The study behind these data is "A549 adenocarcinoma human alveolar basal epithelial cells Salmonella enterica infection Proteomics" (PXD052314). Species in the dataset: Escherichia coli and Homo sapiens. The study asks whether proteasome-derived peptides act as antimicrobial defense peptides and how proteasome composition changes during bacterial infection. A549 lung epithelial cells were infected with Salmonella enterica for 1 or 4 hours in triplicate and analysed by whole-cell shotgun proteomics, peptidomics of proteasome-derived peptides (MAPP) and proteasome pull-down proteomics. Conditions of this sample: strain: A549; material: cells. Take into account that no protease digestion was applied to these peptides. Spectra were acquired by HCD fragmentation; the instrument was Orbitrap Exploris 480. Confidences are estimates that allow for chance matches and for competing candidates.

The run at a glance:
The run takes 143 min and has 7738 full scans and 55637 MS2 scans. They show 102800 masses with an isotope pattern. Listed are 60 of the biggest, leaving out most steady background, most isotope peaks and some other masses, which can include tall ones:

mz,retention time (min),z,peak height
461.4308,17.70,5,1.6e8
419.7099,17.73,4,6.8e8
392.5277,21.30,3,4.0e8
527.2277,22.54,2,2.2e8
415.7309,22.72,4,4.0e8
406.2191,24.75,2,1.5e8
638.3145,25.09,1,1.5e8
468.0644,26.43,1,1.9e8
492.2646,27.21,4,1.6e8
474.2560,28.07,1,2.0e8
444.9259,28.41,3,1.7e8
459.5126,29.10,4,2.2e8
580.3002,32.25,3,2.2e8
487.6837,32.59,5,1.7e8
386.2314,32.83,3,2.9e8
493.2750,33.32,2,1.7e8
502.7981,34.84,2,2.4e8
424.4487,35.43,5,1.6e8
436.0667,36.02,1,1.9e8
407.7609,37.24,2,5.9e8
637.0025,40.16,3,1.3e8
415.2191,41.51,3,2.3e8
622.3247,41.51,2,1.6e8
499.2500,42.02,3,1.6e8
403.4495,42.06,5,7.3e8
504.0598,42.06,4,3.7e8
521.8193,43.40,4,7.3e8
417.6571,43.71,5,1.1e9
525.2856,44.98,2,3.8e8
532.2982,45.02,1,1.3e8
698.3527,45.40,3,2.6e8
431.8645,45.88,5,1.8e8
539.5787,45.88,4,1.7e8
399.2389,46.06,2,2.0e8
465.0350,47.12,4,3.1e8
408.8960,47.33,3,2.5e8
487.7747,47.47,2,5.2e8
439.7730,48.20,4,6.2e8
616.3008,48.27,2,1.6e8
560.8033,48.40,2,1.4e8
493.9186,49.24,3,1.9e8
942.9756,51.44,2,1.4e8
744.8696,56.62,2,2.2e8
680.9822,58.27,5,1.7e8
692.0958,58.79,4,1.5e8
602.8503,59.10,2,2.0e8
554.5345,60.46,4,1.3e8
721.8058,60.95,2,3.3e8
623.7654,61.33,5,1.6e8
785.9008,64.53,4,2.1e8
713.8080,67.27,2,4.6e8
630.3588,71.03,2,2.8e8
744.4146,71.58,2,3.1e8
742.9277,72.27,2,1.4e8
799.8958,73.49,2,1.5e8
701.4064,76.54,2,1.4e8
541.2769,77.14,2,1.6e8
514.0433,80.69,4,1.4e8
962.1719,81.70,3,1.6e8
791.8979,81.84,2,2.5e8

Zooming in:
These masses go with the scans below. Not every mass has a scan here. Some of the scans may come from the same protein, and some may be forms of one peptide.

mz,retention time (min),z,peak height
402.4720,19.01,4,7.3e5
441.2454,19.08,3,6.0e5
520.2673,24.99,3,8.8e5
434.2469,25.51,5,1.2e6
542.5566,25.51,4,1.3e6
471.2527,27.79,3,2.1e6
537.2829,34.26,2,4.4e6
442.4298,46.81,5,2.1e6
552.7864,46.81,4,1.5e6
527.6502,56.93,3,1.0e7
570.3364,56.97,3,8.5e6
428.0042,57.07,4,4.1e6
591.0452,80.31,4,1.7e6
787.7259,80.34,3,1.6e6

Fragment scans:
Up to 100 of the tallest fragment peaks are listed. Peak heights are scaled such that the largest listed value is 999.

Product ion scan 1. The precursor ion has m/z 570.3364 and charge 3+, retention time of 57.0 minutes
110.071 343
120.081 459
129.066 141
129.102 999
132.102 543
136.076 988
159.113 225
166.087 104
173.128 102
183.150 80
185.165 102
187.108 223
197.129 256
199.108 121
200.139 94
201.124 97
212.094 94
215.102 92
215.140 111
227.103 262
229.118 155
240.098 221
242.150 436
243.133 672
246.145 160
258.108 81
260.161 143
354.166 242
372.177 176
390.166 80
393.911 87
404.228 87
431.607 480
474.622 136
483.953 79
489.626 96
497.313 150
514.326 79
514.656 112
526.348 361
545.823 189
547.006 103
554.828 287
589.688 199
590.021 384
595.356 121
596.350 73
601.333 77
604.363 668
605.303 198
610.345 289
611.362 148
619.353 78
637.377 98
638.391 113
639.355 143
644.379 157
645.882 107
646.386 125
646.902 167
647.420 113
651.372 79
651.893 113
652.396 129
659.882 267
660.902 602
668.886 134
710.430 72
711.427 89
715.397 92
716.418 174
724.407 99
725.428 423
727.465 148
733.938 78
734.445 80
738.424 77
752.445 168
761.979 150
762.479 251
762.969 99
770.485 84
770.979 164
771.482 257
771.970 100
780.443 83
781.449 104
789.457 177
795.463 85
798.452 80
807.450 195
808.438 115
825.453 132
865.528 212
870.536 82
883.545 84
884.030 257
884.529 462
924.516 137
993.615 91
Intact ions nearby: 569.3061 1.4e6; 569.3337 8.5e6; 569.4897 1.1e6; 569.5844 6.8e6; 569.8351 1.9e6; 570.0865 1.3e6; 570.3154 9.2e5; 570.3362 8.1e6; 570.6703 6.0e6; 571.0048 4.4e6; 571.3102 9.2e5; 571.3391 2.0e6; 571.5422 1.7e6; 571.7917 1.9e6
Peak assignments: 132.102 y1 | 260.161 y2 | 526.348 b4 | 752.445 b6 | 865.528 b7 | 993.615 b8 | 497.313 b8(2+) | 554.828 b9(2+) | 604.363 b10(2+) | 660.902 b11(2+) | 725.428 b12(2+) | 789.457 b13(2+) | 242.150 y2-H2O | 243.133 y2-NH3 | 372.177 y3-NH3 | 545.823 b9-H2O(2+) | 595.356 b10-H2O(2+) | 651.893 b11-H2O(2+) | 652.396 b11-NH3(2+) | 716.418 b12-H2O(2+) | 780.443 b13-H2O(2+)
Candidates, best first:
  QRLKPEIKDVIEQL, high, 99%
From: Proteasome activator complex subunit 1 (PSME1, Q06323)

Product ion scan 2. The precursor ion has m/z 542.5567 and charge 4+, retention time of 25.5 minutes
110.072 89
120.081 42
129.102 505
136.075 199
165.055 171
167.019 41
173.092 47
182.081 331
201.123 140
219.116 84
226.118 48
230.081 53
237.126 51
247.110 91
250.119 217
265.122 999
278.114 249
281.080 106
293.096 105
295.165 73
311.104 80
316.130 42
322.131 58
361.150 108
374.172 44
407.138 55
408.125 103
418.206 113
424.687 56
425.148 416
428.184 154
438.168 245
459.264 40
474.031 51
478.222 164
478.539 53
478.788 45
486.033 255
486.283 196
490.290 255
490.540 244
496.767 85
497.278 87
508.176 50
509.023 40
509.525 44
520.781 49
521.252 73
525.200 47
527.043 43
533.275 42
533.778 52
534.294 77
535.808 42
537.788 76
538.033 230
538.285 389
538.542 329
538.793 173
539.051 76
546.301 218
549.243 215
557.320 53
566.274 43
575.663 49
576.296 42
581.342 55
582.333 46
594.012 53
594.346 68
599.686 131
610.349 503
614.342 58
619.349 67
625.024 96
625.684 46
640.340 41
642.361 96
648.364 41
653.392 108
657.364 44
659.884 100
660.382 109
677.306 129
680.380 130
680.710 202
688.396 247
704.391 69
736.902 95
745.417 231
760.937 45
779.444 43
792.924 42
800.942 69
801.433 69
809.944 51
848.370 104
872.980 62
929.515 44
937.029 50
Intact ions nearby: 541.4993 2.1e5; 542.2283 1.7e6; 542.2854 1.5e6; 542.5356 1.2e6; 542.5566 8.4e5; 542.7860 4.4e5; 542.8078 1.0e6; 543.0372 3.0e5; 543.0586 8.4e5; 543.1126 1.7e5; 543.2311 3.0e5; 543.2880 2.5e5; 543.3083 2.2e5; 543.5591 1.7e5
Peak assignments: 182.081 y1 | 295.165 y2 | 576.296 y10(2+) | 640.340 y11(2+) | 704.391 y12(2+) | 760.937 y13(2+) | 642.361 y16(3+) | 680.380 y17(3+) | 581.342 b15(3+) | 937.029 b16(2+) | 625.024 b16(3+) | 226.118 b2-NH3 | 120.081 imm F | 136.075 imm Y | 680.710 y17(3+) M+1
Candidates, best first:
  KNFEKLKKPRGETKGMIY, fairly high, 90%
From: Proteasome activator complex subunit 1 (PSME1, Q06323)

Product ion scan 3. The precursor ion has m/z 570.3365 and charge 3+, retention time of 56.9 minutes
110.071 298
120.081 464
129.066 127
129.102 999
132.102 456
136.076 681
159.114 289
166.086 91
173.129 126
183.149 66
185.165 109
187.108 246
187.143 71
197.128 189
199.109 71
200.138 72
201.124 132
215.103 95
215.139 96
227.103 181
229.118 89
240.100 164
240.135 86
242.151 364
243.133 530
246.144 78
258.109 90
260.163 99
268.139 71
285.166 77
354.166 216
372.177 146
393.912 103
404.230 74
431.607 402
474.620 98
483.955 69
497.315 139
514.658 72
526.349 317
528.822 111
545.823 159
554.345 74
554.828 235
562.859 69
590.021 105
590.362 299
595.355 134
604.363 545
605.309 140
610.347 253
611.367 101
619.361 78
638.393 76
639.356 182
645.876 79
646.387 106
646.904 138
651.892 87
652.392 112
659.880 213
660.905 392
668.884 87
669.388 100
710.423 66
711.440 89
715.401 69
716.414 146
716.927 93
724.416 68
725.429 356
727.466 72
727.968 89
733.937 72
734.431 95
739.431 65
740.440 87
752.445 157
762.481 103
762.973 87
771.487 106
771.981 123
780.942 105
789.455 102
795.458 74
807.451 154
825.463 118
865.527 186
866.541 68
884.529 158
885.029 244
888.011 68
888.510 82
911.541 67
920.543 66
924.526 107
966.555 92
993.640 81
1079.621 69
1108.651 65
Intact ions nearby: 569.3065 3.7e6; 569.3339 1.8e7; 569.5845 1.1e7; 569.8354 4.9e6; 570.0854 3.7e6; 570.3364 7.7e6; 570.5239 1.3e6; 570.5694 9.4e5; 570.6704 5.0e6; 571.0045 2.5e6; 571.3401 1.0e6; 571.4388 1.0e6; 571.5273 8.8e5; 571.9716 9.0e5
Same precursor as scan 1 and at about the same time. Shared peaks include that scan's b8(2+), b9(2+), b10(2+), b11(2+), b12(2+), b13(2+), y1 and y2.
Peak assignments: 132.102 y1 | 260.163 y2 | 285.166 b2 | 526.349 b4 | 752.445 b6 | 865.527 b7 | 497.315 b8(2+) | 1108.651 b9 | 554.828 b9(2+) | 604.363 b10(2+) | 660.905 b11(2+) | 725.429 b12(2+) | 789.455 b13(2+) | 242.151 y2-H2O | 243.133 y2-NH3 | 372.177 y3-NH3 | 268.139 b2-NH3 | 734.431 b6-H2O | 545.823 b9-H2O(2+) | 595.355 b10-H2O(2+) | 652.392 b11-NH3(2+) | 716.414 b12-H2O(2+) | 780.942 b13-NH3(2+)
Candidates, best first:
  QRLKPEIKDVIEQL, high, 99%
From: Proteasome activator complex subunit 1 (PSME1, Q06323)

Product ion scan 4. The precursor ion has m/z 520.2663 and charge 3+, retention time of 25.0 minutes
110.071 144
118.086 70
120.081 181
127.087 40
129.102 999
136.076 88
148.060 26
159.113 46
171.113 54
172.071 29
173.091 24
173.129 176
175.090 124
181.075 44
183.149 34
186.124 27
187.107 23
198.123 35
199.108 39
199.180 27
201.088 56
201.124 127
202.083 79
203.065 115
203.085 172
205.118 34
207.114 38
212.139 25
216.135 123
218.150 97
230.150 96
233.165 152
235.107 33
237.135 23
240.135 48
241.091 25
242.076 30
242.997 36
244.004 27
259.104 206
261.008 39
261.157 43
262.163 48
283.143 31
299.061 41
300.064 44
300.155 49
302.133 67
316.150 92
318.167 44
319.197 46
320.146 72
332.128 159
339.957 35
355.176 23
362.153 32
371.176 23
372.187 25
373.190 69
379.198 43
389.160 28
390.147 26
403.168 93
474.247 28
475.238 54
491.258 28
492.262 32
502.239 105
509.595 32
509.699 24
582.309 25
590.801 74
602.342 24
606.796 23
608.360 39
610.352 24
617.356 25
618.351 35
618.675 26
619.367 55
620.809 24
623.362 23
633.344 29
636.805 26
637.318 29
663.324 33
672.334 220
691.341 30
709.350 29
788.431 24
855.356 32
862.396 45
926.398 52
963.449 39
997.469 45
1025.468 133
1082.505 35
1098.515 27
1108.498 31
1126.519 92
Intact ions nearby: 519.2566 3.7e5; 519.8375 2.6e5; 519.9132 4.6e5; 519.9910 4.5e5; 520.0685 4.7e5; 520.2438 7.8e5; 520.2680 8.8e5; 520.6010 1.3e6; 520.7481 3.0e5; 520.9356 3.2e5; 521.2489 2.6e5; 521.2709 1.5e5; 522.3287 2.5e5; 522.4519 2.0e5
Peak assignments: 218.150 y2 | 319.197 y3 | 590.801 y11(2+) | 672.334 y12(2+) | 491.258 y13(3+) | 216.135 b2 | 379.198 b3 | 620.809 b11(2+) | 201.124 y2-NH3 | 663.324 y12-H2O(2+) | 198.123 b2-H2O | 199.108 b2-NH3 | 120.081 imm F | 136.076 imm Y
Candidates, best first:
  SKYFSERGDAVTKA, fairly high, 90%
From: Proteasome activator complex subunit 1 (PSME1, Q06323)

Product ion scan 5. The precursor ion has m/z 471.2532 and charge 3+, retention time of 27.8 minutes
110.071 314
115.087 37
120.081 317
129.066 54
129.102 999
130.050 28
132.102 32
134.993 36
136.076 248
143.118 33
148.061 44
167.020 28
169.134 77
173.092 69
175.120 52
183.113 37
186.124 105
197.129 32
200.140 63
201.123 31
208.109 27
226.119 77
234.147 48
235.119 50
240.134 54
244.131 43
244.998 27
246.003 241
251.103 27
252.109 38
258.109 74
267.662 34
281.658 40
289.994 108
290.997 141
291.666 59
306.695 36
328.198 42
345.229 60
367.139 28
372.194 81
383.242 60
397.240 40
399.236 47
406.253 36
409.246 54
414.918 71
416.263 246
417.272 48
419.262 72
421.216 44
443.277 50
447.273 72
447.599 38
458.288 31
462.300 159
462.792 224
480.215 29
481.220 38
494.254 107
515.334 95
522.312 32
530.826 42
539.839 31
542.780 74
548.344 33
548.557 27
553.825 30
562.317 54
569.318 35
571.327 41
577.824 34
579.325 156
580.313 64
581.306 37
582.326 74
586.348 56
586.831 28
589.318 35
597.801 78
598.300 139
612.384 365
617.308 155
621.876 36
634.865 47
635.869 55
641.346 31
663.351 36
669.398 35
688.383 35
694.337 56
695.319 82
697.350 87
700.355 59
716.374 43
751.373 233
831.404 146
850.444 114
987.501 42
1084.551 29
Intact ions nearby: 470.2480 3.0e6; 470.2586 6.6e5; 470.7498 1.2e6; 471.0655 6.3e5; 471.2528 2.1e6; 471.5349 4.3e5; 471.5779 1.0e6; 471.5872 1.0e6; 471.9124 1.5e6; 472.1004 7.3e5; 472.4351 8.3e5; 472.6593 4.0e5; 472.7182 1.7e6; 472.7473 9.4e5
Peak assignments: 132.102 y1 | 416.263 y3 | 579.325 y4 | 751.373 y6 | 850.444 y7 | 987.501 y8 | 494.254 y8(2+) | 1084.551 y9 | 542.780 y9(2+) | 200.140 b2 | 328.198 b3 | 281.658 b5(2+) | 399.236 y3-NH3 | 597.801 y10-H2O(2+) | 598.300 y10-NH3(2+) | 183.113 b2-NH3 | 110.071 imm H | 136.076 imm Y
Candidates, best first:
  AKQPHVGDYRQL, high, 99%
From: Proteasome activator complex subunit 1 (PSME1, Q06323)

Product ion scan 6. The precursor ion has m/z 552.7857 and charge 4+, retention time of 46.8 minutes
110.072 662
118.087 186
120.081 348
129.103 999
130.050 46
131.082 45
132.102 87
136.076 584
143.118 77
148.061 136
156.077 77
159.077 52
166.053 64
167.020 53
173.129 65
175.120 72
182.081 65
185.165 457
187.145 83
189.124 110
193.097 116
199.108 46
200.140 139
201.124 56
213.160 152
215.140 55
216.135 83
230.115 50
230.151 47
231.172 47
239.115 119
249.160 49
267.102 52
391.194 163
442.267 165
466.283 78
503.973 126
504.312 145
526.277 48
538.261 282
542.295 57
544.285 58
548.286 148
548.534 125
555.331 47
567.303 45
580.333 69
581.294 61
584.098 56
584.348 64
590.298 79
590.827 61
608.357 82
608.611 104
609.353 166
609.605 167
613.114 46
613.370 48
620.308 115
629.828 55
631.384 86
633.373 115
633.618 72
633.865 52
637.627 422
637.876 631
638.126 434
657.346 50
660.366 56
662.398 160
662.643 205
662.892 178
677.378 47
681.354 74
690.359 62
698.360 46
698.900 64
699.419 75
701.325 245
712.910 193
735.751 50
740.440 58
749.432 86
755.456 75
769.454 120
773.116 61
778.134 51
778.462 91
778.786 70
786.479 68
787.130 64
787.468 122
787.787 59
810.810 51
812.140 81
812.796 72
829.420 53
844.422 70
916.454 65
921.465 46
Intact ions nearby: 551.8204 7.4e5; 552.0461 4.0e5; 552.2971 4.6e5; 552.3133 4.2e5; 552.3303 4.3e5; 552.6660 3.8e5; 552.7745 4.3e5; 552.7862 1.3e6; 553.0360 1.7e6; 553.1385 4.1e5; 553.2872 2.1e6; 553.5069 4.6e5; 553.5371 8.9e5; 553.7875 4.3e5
Peak assignments: 175.120 y1 | 391.194 y3 | 538.261 y4 | 701.325 y5 | 829.420 y6 | 916.454 y7 | 629.828 y10(2+) | 698.360 y11(2+) | 921.465 y15(2+) | 657.346 y16(3+) | 239.115 b2 | 526.277 b9(2+) | 590.298 b10(2+) | 690.359 b12(2+) | 581.294 b10-H2O(2+) | 681.354 b12-H2O(2+) | 548.286 p-H2O(4+) | 548.534 p-NH3(4+) | 110.072 imm H | 120.081 imm F | 136.076 imm Y
Candidates, best first:
  HTKLEGFHTQISKYFSER, high, 99%
From: Proteasome activator complex subunit 1 (PSME1, Q06323)

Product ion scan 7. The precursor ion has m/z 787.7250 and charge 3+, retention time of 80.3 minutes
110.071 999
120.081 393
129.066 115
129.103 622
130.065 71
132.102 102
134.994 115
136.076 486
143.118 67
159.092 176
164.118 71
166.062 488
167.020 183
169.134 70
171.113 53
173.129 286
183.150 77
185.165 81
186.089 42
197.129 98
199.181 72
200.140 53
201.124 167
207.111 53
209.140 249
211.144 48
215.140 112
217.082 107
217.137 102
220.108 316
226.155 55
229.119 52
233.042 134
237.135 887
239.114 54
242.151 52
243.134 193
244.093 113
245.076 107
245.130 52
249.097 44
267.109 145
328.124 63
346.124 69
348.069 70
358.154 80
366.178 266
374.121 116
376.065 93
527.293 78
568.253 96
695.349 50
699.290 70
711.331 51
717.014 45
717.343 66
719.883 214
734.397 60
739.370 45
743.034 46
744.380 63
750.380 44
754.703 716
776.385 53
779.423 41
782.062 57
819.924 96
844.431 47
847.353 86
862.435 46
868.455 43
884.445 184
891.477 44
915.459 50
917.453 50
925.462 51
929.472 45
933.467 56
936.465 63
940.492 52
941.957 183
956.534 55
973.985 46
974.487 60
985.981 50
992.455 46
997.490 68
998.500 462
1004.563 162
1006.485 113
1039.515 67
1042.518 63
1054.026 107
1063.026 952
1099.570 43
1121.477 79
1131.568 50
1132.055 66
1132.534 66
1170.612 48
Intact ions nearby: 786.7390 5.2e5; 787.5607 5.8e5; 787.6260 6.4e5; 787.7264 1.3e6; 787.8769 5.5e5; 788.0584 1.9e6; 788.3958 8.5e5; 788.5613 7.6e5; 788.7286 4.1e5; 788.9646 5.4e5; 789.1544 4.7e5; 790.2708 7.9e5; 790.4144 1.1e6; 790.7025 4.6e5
Peak assignments: 132.102 y1 | 891.477 y7 | 1004.563 y8 | 719.883 y11(2+) | 819.924 y13(2+) | 884.445 y14(2+) | 941.957 y15(2+) | 998.500 y16(2+) | 1063.026 y17(2+) | 754.703 y18(3+) | 237.135 b2 | 366.178 b3 | 243.134 y2-H2O | 1054.026 y17-H2O(2+) | 209.140 a2 | 201.124 int LD-CO | 217.082 int DE-CO | 229.119 int LD | 239.114 int HE-CO | 245.076 int DE | 249.097 int HE-H2O | 267.109 int HE | 110.071 imm H | 136.076 imm Y
Candidates, best first:
  VHELDEAEYRDIRLMVMEI, high, 99%
From: Proteasome activator complex subunit 1 (PSME1, Q06323)

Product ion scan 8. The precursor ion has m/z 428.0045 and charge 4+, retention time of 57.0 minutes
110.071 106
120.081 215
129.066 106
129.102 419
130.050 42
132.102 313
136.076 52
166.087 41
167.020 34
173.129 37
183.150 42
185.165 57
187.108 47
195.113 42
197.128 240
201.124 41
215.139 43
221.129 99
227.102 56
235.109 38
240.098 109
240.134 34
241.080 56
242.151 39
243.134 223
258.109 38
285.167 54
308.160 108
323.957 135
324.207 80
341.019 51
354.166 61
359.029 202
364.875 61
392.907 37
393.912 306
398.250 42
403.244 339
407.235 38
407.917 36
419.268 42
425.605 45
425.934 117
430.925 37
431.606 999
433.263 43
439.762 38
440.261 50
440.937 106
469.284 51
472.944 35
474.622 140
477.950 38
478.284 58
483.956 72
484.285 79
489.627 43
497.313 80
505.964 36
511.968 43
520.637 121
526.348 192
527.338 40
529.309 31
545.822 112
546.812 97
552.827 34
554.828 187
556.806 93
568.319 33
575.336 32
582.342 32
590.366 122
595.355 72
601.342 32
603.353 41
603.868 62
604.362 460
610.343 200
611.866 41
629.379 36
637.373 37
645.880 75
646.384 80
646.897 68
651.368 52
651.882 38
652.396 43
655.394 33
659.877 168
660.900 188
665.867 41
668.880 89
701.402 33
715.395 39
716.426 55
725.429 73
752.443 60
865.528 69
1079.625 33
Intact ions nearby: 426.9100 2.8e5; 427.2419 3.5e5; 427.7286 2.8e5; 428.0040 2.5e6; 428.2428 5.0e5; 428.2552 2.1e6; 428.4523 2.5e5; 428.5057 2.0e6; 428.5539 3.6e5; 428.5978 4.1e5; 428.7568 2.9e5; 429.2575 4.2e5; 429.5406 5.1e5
Same neutral mass as scan 3, in a different charge state and at about the same time. Shared peaks include scan 3's b6, b7, b8(2+), b9(2+), b10(2+), b11(2+), b12(2+) and y1.
Peak assignments: 132.102 y1 | 285.167 b2 | 398.250 b3 | 526.348 b4 | 752.443 b6 | 865.528 b7 | 433.263 b7(2+) | 497.313 b8(2+) | 554.828 b9(2+) | 604.362 b10(2+) | 403.244 b10(3+) | 660.900 b11(2+) | 440.937 b11(3+) | 725.429 b12(2+) | 483.956 b12(3+) | 242.151 y2-H2O | 243.134 y2-NH3 | 545.822 b9-H2O(2+) | 595.355 b10-H2O(2+) | 652.396 b11-NH3(2+) | 716.426 b12-H2O(2+)
Candidates, best first:
  QRLKPEIKDVIEQL, high, 99%
From: Proteasome activator complex subunit 1 (PSME1, Q06323)

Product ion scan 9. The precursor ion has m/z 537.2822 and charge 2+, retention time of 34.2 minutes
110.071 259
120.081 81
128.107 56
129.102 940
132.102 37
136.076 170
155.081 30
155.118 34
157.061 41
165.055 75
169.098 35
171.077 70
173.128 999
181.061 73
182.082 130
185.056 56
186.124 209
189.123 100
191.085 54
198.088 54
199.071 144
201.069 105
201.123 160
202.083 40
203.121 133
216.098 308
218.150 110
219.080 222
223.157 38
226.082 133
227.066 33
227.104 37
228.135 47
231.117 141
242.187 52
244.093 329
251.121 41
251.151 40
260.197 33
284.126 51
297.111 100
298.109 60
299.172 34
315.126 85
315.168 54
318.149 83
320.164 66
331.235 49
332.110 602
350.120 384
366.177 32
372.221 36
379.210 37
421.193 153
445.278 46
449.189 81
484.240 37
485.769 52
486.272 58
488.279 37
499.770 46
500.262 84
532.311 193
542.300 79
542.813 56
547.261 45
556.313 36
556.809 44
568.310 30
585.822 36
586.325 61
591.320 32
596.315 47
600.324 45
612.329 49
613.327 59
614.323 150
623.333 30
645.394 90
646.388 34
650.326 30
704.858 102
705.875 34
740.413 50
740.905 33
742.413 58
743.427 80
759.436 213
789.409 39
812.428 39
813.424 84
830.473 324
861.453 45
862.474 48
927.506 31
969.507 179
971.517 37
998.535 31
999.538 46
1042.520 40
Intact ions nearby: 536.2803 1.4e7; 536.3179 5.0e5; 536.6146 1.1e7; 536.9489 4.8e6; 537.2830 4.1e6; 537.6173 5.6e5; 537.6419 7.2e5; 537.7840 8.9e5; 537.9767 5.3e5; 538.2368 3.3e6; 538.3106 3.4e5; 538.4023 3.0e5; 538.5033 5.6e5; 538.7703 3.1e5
Peak assignments: 218.150 y2 | 331.235 y3 | 445.278 y4 | 532.311 y5 | 645.394 y6 | 759.436 y7 | 830.473 y8 | 244.093 b2 | 201.123 y2-NH3 | 742.413 y7-NH3 | 226.082 b2-H2O | 227.066 b2-NH3 | 216.098 a2 | 299.172 int ANL | 315.168 int NLS
Candidates, best first:
  NEANLSNLKA, high, 99%
From: Proteasome activator complex subunit 1 (PSME1, Q06323)

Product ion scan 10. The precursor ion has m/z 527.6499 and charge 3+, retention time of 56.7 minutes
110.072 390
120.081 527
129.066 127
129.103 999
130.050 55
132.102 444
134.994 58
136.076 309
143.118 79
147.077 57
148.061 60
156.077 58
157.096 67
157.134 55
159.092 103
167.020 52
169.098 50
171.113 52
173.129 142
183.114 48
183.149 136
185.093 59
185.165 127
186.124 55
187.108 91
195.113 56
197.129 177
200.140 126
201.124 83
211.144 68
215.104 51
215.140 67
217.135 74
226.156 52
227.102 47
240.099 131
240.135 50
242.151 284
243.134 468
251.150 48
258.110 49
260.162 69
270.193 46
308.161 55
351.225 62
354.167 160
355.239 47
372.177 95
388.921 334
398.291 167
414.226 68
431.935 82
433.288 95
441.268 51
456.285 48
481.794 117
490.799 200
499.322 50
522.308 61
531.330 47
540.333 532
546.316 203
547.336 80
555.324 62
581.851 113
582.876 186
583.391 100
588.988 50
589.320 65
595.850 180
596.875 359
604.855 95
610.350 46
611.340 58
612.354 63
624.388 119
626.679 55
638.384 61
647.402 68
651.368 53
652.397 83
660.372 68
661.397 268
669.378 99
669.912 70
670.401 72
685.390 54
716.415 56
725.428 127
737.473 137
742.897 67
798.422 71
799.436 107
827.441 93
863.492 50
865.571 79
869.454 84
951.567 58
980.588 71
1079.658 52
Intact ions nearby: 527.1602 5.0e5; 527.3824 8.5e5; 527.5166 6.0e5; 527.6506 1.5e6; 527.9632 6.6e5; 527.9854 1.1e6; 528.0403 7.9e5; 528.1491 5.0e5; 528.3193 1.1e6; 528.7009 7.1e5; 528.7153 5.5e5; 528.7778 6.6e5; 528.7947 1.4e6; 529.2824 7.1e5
Against scan 1, this peptide measures about 128.06 Da lighter. Shared peaks include that scan's y1 and y2. Moved by the same mass, divided by the ion's charge: scan 1's b4 to 398.291 (b3 here), b6 to 624.388 (b5 here), b7 to 737.473 (b6 here), b8 to 865.571 (b7 here), b8(2+) to 433.288 (b7(2+) here).
Peak assignments: 132.102 y1 | 260.162 y2 | 270.193 b2 | 398.291 b3 | 624.388 b5 | 737.473 b6 | 865.571 b7 | 433.288 b7(2+) | 980.588 b8 | 490.799 b8(2+) | 1079.658 b9 | 540.333 b9(2+) | 596.875 b10(2+) | 661.397 b11(2+) | 725.428 b12(2+) | 242.151 y2-H2O | 243.134 y2-NH3 | 372.177 y3-NH3 | 414.226 y7-NH3(2+) | 481.794 b8-H2O(2+) | 531.330 b9-H2O(2+) | 652.397 b11-H2O(2+) | 716.415 b12-H2O(2+) | 456.285 int IKDV
Candidates, best first:
  RLKPEIKDVIEQL, high, 99%
From: Proteasome activator complex subunit 1 (PSME1, Q06323)

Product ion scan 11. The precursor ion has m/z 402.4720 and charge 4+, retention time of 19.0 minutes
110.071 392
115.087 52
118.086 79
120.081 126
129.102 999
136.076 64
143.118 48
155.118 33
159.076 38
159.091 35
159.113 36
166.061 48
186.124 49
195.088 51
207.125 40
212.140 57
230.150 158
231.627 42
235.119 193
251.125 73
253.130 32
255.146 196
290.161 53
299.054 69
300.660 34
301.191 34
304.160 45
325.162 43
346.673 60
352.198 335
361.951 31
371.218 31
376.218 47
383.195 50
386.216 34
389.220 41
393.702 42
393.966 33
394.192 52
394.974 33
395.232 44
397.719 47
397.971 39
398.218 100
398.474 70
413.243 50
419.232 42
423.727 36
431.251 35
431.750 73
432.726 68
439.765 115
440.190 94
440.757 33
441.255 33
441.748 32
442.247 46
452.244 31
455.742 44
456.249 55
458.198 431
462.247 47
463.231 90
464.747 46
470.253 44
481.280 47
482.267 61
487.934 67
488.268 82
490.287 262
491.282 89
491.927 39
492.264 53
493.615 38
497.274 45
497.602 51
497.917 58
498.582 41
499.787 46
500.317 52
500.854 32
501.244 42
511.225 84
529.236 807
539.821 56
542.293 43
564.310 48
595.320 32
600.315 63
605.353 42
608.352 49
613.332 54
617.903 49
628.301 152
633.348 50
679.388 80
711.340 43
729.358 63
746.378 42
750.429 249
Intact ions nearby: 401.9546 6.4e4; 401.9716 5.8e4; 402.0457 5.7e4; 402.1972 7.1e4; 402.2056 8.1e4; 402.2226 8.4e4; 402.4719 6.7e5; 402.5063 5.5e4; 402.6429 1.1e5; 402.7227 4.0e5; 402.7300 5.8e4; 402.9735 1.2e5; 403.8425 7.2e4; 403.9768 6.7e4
Peak assignments: 118.086 y1 | 255.146 y2 | 352.198 y3 | 608.352 y5 | 679.388 y6 | 750.429 y7 | 439.765 y8(2+) | 490.287 y9(2+) | 539.821 y10(2+) | 458.198 b4 | 529.236 b5 | 628.301 b6 | 729.358 b7 | 464.747 b9(2+) | 564.310 b11(2+) | 419.232 b12(3+) | 497.274 b14(3+) | 462.247 y4-H2O | 463.231 y4-NH3 | 431.251 y8-NH3(2+) | 481.280 y9-H2O(2+) | 325.162 b3-H2O | 440.190 b4-H2O | 511.225 b5-H2O | 711.340 b7-H2O | 455.742 b9-H2O(2+) | 501.244 a5 | 397.971 p-H2O(4+) | 398.218 p-NH3(4+) | 207.125 int PH-CO | 212.140 int TK-H2O | 230.150 int TK | 235.119 int PH | 110.071 imm H
Candidates, best first:
  ERGDAVTKAAKQPHV, high, 99%
From: Proteasome activator complex subunit 1 (PSME1, Q06323)

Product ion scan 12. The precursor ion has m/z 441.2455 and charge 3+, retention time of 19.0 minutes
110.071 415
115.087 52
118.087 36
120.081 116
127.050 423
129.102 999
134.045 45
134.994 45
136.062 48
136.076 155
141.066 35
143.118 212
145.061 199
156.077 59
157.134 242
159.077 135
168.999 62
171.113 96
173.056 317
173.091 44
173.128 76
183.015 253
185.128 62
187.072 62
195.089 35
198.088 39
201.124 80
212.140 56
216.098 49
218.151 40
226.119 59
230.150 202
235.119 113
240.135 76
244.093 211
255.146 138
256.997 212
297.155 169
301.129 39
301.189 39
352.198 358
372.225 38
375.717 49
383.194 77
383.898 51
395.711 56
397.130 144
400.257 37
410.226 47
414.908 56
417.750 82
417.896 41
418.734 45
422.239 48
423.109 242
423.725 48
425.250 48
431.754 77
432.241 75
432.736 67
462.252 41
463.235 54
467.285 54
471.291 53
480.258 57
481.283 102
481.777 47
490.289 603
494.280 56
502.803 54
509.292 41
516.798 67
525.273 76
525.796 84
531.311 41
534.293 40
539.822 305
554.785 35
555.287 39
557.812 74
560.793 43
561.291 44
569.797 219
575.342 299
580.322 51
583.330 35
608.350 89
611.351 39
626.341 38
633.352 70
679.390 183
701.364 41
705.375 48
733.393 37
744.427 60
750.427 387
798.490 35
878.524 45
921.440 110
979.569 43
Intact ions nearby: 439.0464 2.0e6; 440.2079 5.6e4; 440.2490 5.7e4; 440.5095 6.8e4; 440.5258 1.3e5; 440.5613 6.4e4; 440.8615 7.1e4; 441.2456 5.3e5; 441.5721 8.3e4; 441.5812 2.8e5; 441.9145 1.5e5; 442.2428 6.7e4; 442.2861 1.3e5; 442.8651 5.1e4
Relative to scan 11, the neutral mass is about 285.14 Da lighter. The peaks in common include that scan's y1, y2, y3, y5, y6, y7, y9(2+) and y10(2+). Moved by the same mass: that scan's b4 to 173.056 (b2 here), b5 to 244.093 (b3 here).
Peak assignments: 118.087 y1 | 255.146 y2 | 352.198 y3 | 480.258 y4 | 608.350 y5 | 679.390 y6 | 750.427 y7 | 375.717 y7(2+) | 878.524 y8 | 979.569 y9 | 490.289 y9(2+) | 539.822 y10(2+) | 575.342 y11(2+) | 383.898 y11(3+) | 422.239 y12(3+) | 173.056 b2 | 244.093 b3 | 534.293 b11(2+) | 463.235 y4-NH3 | 733.393 y7-NH3 | 481.283 y9-H2O(2+) | 481.777 y9-NH3(2+) | 531.311 y10-NH3(2+) | 145.061 a2 | 216.098 a3 | 301.189 int TKA | 372.225 int TKAA | 400.257 int AVTK | 425.250 int AKQP | 110.071 imm H
Candidates, best first:
  GDAVTKAAKQPHV, high, 99%
From: Proteasome activator complex subunit 1 (PSME1, Q06323)

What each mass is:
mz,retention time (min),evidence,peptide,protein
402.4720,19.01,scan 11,ERGDAVTKAAKQPHV,PSME1
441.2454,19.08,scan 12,GDAVTKAAKQPHV,PSME1
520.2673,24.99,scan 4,SKYFSERGDAVTKA,PSME1
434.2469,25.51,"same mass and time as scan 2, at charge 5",KNFEKLKKPRGETKGMIY,PSME1
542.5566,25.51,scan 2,KNFEKLKKPRGETKGMIY,PSME1
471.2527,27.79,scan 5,AKQPHVGDYRQL,PSME1
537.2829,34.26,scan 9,NEANLSNLKA,PSME1
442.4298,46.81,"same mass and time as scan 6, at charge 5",HTKLEGFHTQISKYFSER,PSME1
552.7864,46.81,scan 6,HTKLEGFHTQISKYFSER,PSME1
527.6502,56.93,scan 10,RLKPEIKDVIEQL,PSME1
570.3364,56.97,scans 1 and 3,QRLKPEIKDVIEQL,PSME1
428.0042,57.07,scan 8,QRLKPEIKDVIEQL,PSME1
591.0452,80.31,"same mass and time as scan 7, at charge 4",VHELDEAEYRDIRLMVMEI,PSME1
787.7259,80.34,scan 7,VHELDEAEYRDIRLMVMEI,PSME1

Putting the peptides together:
- Scans 1, 2, 3, 4, 5, 6, 7, 8, 9, 10, 11 and 12: 10 peptides of Proteasome activator complex subunit 1 (PSME1, Q06323). These scans cover residues 50-59, 115-128, 164-219 and 232-249 of its 249 residues.